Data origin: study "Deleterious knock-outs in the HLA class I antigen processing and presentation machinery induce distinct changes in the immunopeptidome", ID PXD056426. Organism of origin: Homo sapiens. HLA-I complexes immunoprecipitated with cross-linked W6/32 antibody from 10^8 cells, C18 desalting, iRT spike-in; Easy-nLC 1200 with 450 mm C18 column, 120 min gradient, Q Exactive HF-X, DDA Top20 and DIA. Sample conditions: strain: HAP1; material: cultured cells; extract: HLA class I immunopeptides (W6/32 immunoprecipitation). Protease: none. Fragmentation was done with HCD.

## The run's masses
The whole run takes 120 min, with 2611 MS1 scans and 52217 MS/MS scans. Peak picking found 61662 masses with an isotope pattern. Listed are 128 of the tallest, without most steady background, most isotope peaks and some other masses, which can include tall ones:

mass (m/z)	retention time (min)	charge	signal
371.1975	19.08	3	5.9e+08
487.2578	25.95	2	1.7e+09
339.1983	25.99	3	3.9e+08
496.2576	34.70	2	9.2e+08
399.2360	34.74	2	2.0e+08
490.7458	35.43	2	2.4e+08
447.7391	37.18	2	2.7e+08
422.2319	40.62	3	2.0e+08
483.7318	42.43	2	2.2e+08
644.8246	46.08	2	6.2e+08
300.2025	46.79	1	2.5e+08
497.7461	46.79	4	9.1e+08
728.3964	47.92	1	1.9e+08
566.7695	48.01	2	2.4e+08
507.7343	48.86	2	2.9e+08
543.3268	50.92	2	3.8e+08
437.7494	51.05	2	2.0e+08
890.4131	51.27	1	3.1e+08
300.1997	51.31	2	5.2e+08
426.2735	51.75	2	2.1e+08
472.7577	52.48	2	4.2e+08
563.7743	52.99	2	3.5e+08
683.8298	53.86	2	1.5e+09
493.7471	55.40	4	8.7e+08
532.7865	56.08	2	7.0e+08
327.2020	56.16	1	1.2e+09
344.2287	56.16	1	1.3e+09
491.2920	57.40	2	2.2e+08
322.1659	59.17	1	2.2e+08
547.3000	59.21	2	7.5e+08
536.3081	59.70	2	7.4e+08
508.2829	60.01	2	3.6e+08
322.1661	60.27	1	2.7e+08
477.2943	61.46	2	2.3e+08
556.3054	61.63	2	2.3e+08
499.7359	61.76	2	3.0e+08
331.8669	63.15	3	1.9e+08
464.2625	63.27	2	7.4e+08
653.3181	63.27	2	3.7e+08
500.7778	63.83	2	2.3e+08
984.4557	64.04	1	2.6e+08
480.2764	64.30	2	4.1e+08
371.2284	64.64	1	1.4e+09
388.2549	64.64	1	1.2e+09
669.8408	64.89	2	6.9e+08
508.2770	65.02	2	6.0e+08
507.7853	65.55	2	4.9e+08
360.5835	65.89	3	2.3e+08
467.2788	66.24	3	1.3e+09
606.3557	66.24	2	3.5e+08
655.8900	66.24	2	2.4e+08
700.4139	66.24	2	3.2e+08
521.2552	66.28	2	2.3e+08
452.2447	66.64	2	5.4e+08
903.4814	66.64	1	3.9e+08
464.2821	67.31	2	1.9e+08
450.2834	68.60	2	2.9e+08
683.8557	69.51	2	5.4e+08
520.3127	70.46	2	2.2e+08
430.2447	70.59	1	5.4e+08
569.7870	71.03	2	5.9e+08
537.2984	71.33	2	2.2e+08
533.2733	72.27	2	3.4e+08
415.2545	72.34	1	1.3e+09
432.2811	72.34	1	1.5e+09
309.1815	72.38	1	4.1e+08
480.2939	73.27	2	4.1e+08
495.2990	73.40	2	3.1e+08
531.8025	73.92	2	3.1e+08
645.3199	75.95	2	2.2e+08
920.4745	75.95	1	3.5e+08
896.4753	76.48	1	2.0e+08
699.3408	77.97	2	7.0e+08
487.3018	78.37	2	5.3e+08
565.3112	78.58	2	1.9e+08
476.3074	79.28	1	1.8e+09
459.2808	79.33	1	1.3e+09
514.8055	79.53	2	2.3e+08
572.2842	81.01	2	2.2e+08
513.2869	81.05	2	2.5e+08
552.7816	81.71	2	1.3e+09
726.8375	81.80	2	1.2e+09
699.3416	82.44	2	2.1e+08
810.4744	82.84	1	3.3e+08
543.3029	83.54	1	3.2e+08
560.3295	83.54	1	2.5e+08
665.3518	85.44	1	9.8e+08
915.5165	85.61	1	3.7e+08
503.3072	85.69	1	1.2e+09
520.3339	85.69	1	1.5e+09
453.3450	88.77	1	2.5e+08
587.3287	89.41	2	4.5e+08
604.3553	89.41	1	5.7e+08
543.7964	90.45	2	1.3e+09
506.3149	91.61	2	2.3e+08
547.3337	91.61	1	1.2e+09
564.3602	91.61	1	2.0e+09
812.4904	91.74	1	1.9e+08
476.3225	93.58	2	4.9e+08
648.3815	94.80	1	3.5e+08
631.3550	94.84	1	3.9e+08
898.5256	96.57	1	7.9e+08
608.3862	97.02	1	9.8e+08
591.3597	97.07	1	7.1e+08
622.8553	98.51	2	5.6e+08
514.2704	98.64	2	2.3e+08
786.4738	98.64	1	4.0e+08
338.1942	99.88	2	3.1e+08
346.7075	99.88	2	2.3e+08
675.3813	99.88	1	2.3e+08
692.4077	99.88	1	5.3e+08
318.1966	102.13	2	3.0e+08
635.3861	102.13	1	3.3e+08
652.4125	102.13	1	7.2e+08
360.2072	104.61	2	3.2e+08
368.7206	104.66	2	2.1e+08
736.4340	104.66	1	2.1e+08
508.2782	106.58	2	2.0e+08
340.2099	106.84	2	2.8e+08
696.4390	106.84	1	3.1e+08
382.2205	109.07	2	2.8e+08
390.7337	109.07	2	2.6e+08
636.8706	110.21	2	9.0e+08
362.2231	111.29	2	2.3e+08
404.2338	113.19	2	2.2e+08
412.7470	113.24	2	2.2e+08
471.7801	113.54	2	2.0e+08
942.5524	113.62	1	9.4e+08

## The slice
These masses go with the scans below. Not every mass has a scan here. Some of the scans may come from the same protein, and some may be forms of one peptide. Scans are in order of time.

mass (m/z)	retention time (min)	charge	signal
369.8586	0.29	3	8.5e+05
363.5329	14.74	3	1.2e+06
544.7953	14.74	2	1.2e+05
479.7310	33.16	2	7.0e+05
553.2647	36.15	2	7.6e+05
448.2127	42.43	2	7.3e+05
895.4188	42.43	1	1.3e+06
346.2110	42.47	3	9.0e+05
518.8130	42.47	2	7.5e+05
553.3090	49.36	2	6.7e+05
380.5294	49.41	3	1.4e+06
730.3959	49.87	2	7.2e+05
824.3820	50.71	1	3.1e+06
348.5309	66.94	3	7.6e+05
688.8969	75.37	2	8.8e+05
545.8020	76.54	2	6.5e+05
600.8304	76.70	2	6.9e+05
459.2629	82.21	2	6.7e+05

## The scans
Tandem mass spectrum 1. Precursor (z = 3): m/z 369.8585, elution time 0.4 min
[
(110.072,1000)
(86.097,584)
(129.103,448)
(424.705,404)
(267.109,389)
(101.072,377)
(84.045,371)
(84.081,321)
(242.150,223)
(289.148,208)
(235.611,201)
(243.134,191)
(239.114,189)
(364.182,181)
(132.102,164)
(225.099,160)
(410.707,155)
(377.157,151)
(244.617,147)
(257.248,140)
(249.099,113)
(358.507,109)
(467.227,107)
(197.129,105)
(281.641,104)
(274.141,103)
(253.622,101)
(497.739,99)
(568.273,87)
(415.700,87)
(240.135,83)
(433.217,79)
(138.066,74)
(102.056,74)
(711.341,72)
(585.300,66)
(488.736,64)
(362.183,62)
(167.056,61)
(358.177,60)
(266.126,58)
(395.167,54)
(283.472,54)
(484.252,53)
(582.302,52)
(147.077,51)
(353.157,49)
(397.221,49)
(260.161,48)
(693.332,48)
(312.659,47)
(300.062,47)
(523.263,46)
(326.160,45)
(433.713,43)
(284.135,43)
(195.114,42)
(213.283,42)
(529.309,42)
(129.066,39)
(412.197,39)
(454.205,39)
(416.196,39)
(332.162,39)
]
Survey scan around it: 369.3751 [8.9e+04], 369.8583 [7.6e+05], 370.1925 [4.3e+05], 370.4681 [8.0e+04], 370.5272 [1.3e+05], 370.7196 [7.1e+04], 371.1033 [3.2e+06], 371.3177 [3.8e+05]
ID: HEQKTSHQL
Chance of being right: 0.99
Marked peaks: 110.072 H immonium; 86.097 L/I immonium; 424.705 b7++; 267.109 b2; 101.072 Q immonium; 84.045 E-H2O immonium; 84.081 K-NH3 immonium; 242.150 y2-H2O; 243.134 y2-NH3; 239.114 a2; 364.182 p-NH3+++; 132.102 y1; 225.099 SH internal; 377.157 b3-H2O; 249.099 b2-H2O; 467.227 y4-NH3; 253.622 b4-NH3++; 568.273 y5-NH3; 415.700 b7-H2O++; 102.056 E immonium; 711.341 b6; 585.300 y5; 488.736 b8++; 266.126 HQ internal; 395.167 b3; 484.252 y4; 353.157 SHQ internal; 397.221 y3; 260.161 y2; 693.332 b6-H2O; 312.659 b5++; 523.263 b4; 454.205 TSHQ internal; 416.196 b7-NH3++

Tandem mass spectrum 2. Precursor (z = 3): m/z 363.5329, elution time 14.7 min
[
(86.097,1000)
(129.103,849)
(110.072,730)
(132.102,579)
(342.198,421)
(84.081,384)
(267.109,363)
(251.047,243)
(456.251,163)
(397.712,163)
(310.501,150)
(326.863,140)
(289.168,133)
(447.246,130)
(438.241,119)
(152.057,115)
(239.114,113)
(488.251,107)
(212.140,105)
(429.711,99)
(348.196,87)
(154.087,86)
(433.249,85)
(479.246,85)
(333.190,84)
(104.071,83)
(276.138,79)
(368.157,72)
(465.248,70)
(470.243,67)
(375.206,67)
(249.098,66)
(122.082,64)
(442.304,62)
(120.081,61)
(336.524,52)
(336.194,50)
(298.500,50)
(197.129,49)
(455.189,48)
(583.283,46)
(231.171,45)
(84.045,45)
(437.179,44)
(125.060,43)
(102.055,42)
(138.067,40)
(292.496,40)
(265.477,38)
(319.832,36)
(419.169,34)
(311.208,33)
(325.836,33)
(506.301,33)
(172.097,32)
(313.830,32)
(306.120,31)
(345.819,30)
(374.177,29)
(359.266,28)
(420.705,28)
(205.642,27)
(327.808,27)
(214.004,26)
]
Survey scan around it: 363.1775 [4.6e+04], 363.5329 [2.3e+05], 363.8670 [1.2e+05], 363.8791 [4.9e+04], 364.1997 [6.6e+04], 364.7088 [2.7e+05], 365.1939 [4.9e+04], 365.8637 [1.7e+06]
ID: HETSKM[Oxidation]KVL
Chance of being right: 0.99
Marked peaks: 86.097 L/I immonium; 110.072 H immonium; 132.102 y1; 342.198 p-CH4SO+++; 84.081 K-NH3 immonium; 267.109 b2; 239.114 a2; 429.711 b7++; 479.246 b8++; 276.138 KM[Oxidation] internal; 368.157 b3; 470.243 b8-H2O++; 375.206 M[Oxidation]KV internal; 249.098 b2-H2O; 442.304 y4-CH4SO; 455.189 b4; 583.283 b5; 231.171 y2; 84.045 E-H2O immonium; 437.179 b4-H2O; 102.055 E immonium; 506.301 y4; 359.266 y3; 420.705 b7-H2O++

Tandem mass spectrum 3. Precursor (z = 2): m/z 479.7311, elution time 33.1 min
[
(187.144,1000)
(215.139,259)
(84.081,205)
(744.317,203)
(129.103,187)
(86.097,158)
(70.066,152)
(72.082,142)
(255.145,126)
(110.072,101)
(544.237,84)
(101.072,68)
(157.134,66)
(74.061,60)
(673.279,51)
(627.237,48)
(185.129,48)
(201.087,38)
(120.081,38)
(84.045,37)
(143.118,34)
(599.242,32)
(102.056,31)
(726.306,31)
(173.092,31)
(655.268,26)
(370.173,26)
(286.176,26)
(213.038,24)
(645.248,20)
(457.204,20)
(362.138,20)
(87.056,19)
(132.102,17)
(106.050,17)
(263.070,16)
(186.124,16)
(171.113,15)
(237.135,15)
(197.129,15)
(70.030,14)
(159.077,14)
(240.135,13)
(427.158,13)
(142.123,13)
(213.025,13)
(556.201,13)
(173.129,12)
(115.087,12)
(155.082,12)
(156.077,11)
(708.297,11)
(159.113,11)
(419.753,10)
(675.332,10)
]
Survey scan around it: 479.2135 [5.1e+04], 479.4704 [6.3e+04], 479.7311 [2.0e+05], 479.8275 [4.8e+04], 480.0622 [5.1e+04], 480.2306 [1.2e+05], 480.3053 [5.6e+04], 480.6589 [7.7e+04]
ID: TLAESSDHV
Chance of being right: 0.99
Marked peaks: 187.144 a2; 215.139 b2; 744.317 y7; 86.097 L/I immonium; 72.082 V immonium; 255.145 y2; 110.072 H immonium; 544.237 y5; 157.134 LA-CO internal; 74.061 a1; 673.279 y6; 185.129 LA internal; 201.087 AE internal; 84.045 E-H2O immonium; 102.056 E immonium; 726.306 y7-H2O; 173.092 AE-CO internal; 655.268 y6-H2O; 370.173 y3; 286.176 b3; 457.204 y4; 237.135 y2-H2O; 197.129 b2-H2O; 427.158 SSDH internal

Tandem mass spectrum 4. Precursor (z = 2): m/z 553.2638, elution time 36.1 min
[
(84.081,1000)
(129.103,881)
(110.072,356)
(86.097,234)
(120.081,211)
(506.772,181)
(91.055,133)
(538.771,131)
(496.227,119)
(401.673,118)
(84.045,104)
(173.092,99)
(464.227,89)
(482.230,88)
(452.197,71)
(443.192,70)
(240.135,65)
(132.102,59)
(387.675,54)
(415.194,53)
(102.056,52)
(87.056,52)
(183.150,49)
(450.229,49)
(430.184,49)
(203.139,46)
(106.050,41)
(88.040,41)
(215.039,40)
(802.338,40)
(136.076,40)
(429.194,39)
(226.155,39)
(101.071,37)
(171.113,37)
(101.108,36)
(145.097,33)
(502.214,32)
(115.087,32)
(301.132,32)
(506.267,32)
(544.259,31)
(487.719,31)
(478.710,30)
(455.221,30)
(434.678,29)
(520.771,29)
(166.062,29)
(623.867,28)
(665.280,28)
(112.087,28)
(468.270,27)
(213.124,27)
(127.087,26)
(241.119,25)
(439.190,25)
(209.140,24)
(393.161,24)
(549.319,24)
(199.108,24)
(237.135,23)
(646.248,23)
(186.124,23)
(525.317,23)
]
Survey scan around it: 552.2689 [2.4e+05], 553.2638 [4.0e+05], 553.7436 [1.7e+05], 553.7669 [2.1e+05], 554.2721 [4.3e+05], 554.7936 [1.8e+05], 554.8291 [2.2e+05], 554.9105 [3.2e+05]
ID: KEEDYHTAL
Chance of being right: 0.99
Marked peaks: 84.081 K-NH3 immonium; 110.072 H immonium; 86.097 L/I immonium; 401.673 b6++; 84.045 E-H2O immonium; 452.197 b7++; 443.192 b7-H2O++; 240.135 b2-H2O; 132.102 y1; 102.056 E immonium; 203.139 y2; 88.040 D immonium; 802.338 b6; 136.076 Y immonium; 101.108 a1; 502.214 b4; 544.259 p-H2O++; 487.719 b8++; 478.710 b8-H2O++; 665.280 b5; 241.119 b2-NH3; 393.161 b6-NH3++

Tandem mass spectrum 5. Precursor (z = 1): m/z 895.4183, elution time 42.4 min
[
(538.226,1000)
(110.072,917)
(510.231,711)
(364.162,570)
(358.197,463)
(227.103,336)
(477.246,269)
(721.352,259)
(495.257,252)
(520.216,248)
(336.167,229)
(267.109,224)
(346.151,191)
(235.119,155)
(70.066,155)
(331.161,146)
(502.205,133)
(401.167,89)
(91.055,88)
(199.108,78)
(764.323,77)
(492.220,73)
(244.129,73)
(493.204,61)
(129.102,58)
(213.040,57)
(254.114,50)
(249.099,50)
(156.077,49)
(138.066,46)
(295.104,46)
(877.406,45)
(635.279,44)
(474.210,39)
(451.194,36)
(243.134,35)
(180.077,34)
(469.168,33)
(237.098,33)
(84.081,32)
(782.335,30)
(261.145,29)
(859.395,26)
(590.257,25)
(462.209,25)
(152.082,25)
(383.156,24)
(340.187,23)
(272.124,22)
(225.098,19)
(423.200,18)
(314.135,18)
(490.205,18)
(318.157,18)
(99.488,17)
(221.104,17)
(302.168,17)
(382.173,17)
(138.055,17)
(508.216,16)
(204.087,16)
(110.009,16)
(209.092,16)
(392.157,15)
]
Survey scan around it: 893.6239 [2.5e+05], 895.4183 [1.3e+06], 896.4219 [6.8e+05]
ID: SSPEHPEL
Chance of being right: 0.95
Marked peaks: 538.226 b5; 110.072 H immonium; 510.231 a5; 364.162 PEH internal; 358.197 y3; 227.103 PE internal; 477.246 y4-H2O; 721.352 y6; 495.257 y4; 520.216 b5-H2O; 267.109 EH internal; 346.151 PEH-H2O internal; 235.119 HP internal; 70.066 P immonium; 401.167 b4; 199.108 PE-CO internal; 764.323 b7; 244.129 a3; 493.204 EHPE internal; 249.099 EH-H2O internal; 877.406 p-H2O; 635.279 b6; 451.194 SPEH internal; 243.134 y2-H2O; 261.145 y2; 590.257 PEHPE internal; 383.156 b4-H2O; 340.187 y3-H2O; 272.124 b3; 314.135 SPE internal; 209.092 PE-H2O internal

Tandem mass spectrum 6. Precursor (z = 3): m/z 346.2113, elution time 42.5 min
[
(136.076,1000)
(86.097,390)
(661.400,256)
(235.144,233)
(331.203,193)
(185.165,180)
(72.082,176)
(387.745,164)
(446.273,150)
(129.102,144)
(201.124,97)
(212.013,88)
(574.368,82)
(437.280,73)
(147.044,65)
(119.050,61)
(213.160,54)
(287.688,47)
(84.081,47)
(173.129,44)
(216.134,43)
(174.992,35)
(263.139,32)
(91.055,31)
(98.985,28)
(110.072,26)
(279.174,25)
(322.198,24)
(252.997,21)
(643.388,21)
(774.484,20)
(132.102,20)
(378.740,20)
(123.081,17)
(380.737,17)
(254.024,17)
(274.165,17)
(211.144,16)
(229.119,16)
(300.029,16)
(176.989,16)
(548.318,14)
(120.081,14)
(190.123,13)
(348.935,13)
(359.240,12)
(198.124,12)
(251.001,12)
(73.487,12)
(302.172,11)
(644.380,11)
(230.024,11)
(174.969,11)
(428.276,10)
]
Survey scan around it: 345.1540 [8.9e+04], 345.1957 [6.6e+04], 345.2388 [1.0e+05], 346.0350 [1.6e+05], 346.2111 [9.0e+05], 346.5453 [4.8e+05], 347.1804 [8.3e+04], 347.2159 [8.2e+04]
ID: YVLSKSRAL
Chance of being right: 0.99
Marked peaks: 136.076 Y immonium; 86.097 L/I immonium; 661.400 y6; 235.144 a2; 331.203 y6++; 185.165 VL-CO internal; 72.082 V immonium; 387.745 y7++; 446.273 y4; 201.124 LS internal; 574.368 y5; 437.280 y8++; 213.160 VL internal; 287.688 y5++; 84.081 K-NH3 immonium; 173.129 LS-CO internal; 216.134 SK internal; 263.139 b2; 279.174 y5-NH3++; 322.198 y6-H2O++; 643.388 y6-H2O; 774.484 y7; 132.102 y1; 378.740 y7-H2O++; 359.240 y3; 198.124 SK-H2O internal; 644.380 y6-NH3; 428.276 y8-H2O++

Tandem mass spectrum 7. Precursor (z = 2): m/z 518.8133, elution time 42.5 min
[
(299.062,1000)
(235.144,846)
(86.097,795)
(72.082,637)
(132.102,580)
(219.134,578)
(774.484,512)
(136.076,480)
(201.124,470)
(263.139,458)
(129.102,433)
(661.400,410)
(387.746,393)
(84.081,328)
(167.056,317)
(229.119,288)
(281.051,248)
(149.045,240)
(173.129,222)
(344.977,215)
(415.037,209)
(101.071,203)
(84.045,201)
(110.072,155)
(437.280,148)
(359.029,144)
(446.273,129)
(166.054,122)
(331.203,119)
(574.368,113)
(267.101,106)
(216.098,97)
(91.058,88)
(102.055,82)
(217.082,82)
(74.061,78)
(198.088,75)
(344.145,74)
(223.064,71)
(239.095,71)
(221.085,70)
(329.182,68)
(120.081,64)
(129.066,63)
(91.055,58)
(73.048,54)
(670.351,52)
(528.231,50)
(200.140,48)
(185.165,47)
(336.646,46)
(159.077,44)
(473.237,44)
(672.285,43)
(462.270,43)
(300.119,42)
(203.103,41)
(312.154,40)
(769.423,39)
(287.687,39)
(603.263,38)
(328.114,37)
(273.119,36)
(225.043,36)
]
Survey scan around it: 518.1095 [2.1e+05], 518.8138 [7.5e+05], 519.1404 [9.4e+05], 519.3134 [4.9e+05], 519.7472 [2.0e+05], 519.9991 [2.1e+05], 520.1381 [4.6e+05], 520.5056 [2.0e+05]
The same neutral mass as scan 6, at another charge and at about the same time. Shared peaks include that scan's y4, y5, y5++, y6, y6++, y7, y7++ and y8++.
ID: YVLSKSRAL
Chance of being right: 0.99
Marked peaks: 235.144 a2; 86.097 L/I immonium; 72.082 V immonium; 132.102 y1; 774.484 y7; 136.076 Y immonium; 201.124 LS internal; 263.139 b2; 661.400 y6; 387.746 y7++; 84.081 K-NH3 immonium; 173.129 LS-CO internal; 437.280 y8++; 446.273 y4; 331.203 y6++; 574.368 y5; 287.687 y5++

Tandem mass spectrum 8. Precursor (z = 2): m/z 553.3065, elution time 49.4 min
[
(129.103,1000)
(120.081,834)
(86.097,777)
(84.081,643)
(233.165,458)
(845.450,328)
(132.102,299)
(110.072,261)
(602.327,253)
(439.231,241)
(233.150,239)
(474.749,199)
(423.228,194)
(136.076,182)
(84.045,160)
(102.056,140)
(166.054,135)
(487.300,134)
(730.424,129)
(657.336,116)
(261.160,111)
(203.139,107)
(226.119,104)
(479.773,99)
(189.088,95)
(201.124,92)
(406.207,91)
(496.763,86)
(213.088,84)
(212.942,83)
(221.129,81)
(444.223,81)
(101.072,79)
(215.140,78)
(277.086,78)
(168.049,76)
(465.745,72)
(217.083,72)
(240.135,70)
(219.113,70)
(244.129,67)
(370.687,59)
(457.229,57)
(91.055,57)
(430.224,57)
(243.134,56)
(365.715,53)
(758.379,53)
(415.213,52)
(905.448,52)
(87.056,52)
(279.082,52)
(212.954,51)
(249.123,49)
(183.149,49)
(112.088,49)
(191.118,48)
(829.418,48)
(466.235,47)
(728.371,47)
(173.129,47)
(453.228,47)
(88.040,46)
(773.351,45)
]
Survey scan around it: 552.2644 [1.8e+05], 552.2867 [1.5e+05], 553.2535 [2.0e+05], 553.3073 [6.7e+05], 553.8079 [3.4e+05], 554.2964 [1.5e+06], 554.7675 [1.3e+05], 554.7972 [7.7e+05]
ID: FLDKDAQRL
Chance of being right: 0.99
Marked peaks: 120.081 F immonium; 86.097 L/I immonium; 84.081 K-NH3 immonium; 233.165 a2; 845.450 y7; 132.102 y1; 602.327 y5; 423.228 y7++; 84.045 Q-NH3 immonium; 487.300 y4; 730.424 y6; 261.160 b2; 479.773 y8++; 101.072 Q immonium; 244.129 b4-NH3++; 365.715 y6++; 112.088 R-NH3 immonium; 88.040 D immonium

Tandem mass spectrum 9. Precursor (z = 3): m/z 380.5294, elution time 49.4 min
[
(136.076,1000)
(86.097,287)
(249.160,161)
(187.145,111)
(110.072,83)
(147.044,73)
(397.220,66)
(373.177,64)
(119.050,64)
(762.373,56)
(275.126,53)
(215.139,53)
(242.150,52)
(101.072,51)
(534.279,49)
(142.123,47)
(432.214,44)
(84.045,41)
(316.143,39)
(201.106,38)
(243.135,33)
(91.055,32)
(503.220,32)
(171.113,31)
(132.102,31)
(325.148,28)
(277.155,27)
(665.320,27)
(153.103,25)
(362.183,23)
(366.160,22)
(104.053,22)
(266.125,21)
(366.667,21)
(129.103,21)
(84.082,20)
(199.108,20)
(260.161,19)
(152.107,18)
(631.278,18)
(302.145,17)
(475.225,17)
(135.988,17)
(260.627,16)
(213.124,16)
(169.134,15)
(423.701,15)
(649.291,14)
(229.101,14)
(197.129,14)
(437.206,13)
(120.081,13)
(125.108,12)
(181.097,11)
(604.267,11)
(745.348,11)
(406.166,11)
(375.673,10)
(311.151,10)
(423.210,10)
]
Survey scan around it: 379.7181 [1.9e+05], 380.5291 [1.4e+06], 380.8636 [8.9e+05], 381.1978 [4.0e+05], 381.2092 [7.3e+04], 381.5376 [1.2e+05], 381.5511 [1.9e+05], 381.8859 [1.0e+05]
ID: YLTPMHHQL
Chance of being right: 0.99
Marked peaks: 136.076 Y immonium; 86.097 L/I immonium; 249.160 a2; 187.145 LT-CO internal; 110.072 H immonium; 397.220 y3; 373.177 y6-NH3++; 762.373 y6; 275.126 HH internal; 215.139 LT internal; 242.150 y2-H2O; 101.072 Q immonium; 534.279 y4; 432.214 y7++; 84.045 Q-NH3 immonium; 201.106 PM-CO internal; 243.135 y2-NH3; 503.220 PMHH internal; 171.113 TP-CO internal; 132.102 y1; 277.155 b2; 665.320 y5; 366.160 PMH internal; 104.053 M immonium; 266.125 HQ internal; 199.108 TP internal; 260.161 y2; 631.278 PMHHQ internal; 423.701 y7-NH3++; 229.101 PM internal; 197.129 LT-H2O internal; 181.097 TP-H2O internal; 745.348 y6-NH3; 406.166 MHH internal; 423.210 y7-H2O++

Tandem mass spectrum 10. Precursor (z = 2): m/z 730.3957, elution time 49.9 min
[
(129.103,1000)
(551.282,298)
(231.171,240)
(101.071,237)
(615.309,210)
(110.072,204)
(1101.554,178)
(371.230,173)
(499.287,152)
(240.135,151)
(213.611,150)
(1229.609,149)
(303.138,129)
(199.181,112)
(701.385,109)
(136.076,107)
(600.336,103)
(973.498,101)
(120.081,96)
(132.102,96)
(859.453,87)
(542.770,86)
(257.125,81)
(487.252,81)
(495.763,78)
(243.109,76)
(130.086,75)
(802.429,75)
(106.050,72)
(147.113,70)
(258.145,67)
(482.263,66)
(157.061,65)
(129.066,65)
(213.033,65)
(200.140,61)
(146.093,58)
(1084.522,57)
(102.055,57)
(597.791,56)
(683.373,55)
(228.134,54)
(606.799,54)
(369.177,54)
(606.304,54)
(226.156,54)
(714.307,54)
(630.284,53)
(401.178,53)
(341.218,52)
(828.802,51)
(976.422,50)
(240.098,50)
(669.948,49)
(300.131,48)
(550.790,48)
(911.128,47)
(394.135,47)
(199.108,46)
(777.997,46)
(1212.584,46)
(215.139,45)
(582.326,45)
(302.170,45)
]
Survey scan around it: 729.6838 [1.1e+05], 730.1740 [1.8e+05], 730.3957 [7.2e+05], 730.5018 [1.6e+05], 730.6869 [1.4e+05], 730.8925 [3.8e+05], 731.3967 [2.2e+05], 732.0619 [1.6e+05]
ID: KEIQTTTGNQQVL
Chance of being right: 0.99
Marked peaks: 551.282 b10++; 231.171 y2; 101.071 Q immonium; 615.309 b11++; 1101.554 b10; 371.230 b3; 499.287 b4; 240.135 b2-H2O; 1229.609 b11; 701.385 b6; 600.336 b5; 973.498 b9; 132.102 y1; 859.453 b8; 542.770 b10-NH3++; 257.125 QQ internal; 487.252 b9++; 243.109 NQ internal; 802.429 b7; 258.145 b2; 482.263 b4-NH3; 200.140 QV-CO internal; 1084.522 b10-NH3; 102.055 E immonium; 683.373 b6-H2O; 228.134 QV internal; 606.799 b11-NH3++; 606.304 b11-H2O++; 401.178 TGNQ internal; 341.218 y3-H2O; 300.131 GNQ internal; 1212.584 b11-NH3; 582.326 b5-H2O

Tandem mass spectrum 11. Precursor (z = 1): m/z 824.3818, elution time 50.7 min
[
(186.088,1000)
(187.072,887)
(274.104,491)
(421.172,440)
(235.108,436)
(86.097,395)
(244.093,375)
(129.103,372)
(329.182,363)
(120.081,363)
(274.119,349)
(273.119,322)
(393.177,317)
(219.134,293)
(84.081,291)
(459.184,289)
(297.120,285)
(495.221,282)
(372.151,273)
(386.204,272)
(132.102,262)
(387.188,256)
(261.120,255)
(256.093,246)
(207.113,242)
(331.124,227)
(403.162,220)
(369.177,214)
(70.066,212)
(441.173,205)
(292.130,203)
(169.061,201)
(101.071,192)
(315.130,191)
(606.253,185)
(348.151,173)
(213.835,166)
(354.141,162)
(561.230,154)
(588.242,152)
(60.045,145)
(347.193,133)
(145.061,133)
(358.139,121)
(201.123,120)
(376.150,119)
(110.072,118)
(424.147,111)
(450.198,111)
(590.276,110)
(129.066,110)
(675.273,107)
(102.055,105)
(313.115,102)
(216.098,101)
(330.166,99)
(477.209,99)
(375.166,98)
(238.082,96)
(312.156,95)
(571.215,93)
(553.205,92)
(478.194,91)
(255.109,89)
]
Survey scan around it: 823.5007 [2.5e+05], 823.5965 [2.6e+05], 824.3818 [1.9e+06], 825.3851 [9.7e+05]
ID: FSGEGQSL
Chance of being right: 0.95
Marked peaks: 274.104 SGE internal; 421.172 b4; 235.108 b2; 86.097 L/I immonium; 244.093 GEG internal; 329.182 y3-H2O; 120.081 F immonium; 273.119 GQS internal; 393.177 a4; 219.134 y2; 297.120 EGQ-H2O internal; 372.151 GEGQ internal; 386.204 y4-H2O; 132.102 y1; 387.188 y4-NH3; 256.093 SGE-H2O internal; 207.113 a2; 331.124 SGEG internal; 403.162 b4-H2O; 292.130 b3; 101.071 Q immonium; 315.130 EGQ internal; 606.253 b6; 588.242 b6-H2O; 60.045 S immonium; 347.193 y3; 201.123 y2-H2O; 450.198 a5; 590.276 y6; 675.273 b7-H2O; 102.055 E immonium; 478.194 b5; 255.109 GQS-H2O internal

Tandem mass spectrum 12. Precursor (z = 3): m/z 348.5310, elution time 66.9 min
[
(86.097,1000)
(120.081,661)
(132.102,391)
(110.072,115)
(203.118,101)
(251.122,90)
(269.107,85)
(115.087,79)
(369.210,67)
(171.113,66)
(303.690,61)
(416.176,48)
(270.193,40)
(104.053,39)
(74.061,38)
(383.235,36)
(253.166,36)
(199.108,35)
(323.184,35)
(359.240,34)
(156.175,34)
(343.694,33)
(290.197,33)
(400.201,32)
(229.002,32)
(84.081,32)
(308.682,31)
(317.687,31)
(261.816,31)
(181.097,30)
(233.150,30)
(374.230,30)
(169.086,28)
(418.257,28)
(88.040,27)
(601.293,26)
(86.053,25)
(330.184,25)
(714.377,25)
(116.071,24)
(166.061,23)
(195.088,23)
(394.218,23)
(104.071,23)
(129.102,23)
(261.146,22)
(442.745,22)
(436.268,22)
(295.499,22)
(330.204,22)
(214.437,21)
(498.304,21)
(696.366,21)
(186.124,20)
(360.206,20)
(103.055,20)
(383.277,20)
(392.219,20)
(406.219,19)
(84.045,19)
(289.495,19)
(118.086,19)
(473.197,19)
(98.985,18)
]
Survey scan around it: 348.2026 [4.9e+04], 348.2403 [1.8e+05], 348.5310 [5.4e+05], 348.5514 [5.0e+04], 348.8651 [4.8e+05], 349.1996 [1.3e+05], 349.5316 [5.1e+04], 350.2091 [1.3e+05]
ID: FMHGKIPTL
Chance of being right: 0.99
Marked peaks: 86.097 L/I immonium; 120.081 F immonium; 132.102 y1; 110.072 H immonium; 251.122 a2; 269.107 MH internal; 171.113 PT-CO internal; 416.176 b3; 104.053 M immonium; 74.061 T immonium; 383.235 y7++; 199.108 PT internal; 323.184 HGK internal; 84.081 K-NH3 immonium; 181.097 PT-H2O internal; 233.150 y2; 374.230 y7-H2O++; 601.293 b5; 714.377 b6; 195.088 HG internal; 436.268 HGKI internal; 330.204 y3; 696.366 b6-H2O; 186.124 GK internal; 406.219 b7++; 473.197 b4

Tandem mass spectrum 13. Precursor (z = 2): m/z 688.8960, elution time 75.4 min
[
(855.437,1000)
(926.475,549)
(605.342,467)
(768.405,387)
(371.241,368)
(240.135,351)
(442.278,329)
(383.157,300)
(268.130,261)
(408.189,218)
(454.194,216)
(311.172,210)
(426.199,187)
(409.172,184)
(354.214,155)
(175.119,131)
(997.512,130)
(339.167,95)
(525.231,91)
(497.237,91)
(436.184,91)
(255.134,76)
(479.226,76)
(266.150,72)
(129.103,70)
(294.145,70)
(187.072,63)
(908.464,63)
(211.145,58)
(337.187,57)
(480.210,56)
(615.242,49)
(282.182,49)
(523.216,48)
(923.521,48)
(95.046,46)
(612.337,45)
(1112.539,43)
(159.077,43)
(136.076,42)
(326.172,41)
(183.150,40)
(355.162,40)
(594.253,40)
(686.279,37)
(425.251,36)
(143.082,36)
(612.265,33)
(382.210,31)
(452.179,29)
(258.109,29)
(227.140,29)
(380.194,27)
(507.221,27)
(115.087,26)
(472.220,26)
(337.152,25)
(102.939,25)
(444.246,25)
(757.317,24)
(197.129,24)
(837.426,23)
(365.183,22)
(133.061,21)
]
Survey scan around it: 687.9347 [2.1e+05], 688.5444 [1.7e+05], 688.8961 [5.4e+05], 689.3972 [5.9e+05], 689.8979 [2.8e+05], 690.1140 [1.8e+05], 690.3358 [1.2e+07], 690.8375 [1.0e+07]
ID: unassigned

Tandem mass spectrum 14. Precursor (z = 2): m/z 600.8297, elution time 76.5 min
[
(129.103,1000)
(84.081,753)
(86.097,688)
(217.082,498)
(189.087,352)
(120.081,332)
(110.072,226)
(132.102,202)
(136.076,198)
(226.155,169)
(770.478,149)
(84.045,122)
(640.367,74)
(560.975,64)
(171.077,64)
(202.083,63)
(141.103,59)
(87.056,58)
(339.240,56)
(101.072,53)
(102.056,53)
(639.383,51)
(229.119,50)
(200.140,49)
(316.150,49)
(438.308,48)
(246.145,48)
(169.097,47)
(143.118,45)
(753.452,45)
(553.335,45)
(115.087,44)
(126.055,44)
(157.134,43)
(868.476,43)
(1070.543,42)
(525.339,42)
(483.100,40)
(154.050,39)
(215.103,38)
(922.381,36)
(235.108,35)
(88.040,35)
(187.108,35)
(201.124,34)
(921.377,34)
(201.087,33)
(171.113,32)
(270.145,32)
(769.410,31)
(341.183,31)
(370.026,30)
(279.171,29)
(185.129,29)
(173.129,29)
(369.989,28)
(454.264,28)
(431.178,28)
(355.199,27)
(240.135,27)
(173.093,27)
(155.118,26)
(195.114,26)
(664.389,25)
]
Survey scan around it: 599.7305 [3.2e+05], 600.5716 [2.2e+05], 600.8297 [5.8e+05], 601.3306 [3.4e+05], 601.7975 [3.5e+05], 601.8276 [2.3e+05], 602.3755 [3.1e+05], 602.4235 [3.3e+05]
ID: SEVDPKLVSNL
Chance of being right: 0.99
Marked peaks: 84.081 K-NH3 immonium; 86.097 L/I immonium; 217.082 b2; 189.087 a2; 132.102 y1; 770.478 y7; 84.045 E-H2O immonium; 87.056 N immonium; 339.240 PKL internal; 102.056 E immonium; 639.383 PKLVSN internal; 229.119 y2-NH3; 316.150 b3; 438.308 PKLV internal; 246.145 y2; 753.452 y7-NH3; 868.476 b8; 525.339 PKLVS internal; 88.040 D immonium; 769.410 b7; 341.183 DPK internal; 454.264 DPKL internal; 431.178 b4

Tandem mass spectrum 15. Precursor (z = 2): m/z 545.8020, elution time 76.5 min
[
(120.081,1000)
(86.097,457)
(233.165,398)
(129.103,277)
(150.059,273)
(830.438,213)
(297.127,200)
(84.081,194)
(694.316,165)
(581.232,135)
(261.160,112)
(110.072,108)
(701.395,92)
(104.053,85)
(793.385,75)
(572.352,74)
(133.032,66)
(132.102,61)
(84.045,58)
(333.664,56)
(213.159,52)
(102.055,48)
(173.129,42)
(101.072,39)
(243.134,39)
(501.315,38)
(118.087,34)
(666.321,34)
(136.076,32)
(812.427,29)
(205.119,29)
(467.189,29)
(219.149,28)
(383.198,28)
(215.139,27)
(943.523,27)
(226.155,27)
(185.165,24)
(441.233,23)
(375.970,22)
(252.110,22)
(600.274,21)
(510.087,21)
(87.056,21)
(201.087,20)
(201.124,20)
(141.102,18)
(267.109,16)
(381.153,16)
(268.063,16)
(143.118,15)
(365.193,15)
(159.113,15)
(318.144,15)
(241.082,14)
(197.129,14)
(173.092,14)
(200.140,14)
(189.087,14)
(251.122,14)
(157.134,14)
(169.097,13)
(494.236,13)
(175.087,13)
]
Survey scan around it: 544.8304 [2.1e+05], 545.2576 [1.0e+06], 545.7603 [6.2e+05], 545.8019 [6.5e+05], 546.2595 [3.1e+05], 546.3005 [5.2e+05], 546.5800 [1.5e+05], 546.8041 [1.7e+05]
ID: FLEEANRVL
Chance of being right: 0.99
Marked peaks: 120.081 F immonium; 86.097 L/I immonium; 233.165 a2; 830.438 y7; 261.160 b2; 701.395 y6; 572.352 y5; 132.102 y1; 84.045 E-H2O immonium; 213.159 y2-H2O; 102.055 E immonium; 243.134 LE internal; 501.315 y4; 812.427 y7-H2O; 215.139 LE-CO internal; 943.523 y8; 87.056 N immonium; 201.087 EA internal; 173.092 EA-CO internal

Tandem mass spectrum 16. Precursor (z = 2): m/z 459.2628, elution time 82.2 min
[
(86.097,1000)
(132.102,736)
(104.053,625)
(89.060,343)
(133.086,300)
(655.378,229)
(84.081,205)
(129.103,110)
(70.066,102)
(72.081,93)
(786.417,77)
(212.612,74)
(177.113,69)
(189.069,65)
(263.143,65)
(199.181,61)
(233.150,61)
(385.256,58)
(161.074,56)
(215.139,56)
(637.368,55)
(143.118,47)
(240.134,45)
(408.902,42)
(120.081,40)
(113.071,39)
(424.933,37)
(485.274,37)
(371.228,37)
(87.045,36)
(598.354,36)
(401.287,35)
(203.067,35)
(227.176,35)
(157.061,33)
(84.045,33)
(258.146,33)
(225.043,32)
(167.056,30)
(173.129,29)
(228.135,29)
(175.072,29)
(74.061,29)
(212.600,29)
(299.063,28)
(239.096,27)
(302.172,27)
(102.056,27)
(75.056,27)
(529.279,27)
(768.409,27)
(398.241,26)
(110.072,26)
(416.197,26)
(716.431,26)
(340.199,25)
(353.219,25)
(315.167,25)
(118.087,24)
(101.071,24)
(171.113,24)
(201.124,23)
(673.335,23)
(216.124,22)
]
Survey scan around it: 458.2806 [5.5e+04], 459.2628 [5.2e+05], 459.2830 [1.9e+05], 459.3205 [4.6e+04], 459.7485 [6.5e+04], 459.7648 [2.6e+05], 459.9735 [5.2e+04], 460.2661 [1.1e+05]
ID: KELGGLGML
Chance of being right: 0.99
Marked peaks: 86.097 L/I immonium; 132.102 y1; 104.053 M immonium; 655.378 b7; 84.081 K-NH3 immonium; 786.417 b8; 189.069 GM internal; 263.143 y2; 161.074 GM-CO internal; 637.368 b7-H2O; 143.118 LG-CO internal; 240.134 b2-H2O; 485.274 b5; 371.228 b3; 598.354 b6; 84.045 E-H2O immonium; 258.146 b2; 228.135 LGG internal; 102.056 E immonium; 768.409 b8-H2O; 353.219 b3-H2O; 171.113 LG internal

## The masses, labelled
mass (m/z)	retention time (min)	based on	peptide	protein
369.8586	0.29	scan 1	HEQKTSHQL	ICE1
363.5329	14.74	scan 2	HETSKM[Oxidation]KVL	MAGED1 (or a close relative)
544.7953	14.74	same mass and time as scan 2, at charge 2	HETSKM[Oxidation]KVL	MAGED1 (or a close relative)
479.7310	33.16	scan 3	TLAESSDHV	BRAT1
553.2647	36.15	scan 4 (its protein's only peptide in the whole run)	KEEDYHTAL	FYCO1 (rests on one peptide)
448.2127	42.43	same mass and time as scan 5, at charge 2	SSPEHPEL	OTUD5
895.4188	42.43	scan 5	SSPEHPEL	OTUD5
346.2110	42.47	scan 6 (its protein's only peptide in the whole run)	YVLSKSRAL	GPD2 (rests on one peptide)
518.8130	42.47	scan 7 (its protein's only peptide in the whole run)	YVLSKSRAL	GPD2 (rests on one peptide)
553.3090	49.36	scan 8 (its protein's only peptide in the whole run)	FLDKDAQRL	RSF1 (rests on one peptide)
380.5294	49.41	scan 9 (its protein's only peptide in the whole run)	YLTPMHHQL	OTX2 (rests on one peptide)
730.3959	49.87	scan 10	KEIQTTTGNQQVL	RDH11
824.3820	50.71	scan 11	FSGEGQSL	UFD1
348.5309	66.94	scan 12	FMHGKIPTL	PRPF8
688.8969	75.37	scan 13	unknown	-
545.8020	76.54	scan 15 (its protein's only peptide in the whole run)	FLEEANRVL	RRP8 (rests on one peptide)
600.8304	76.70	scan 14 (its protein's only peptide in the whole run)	SEVDPKLVSNL	SMARCAL1 (rests on one peptide)
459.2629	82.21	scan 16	KELGGLGML	PRPF8

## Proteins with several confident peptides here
- Scans 12 and 16: 2 peptides of Pre-mRNA-processing-splicing factor 8 (PRPF8, Q6P2Q9). These scans cover residues 1320-1328 and 1561-1569 of its 2335 residues.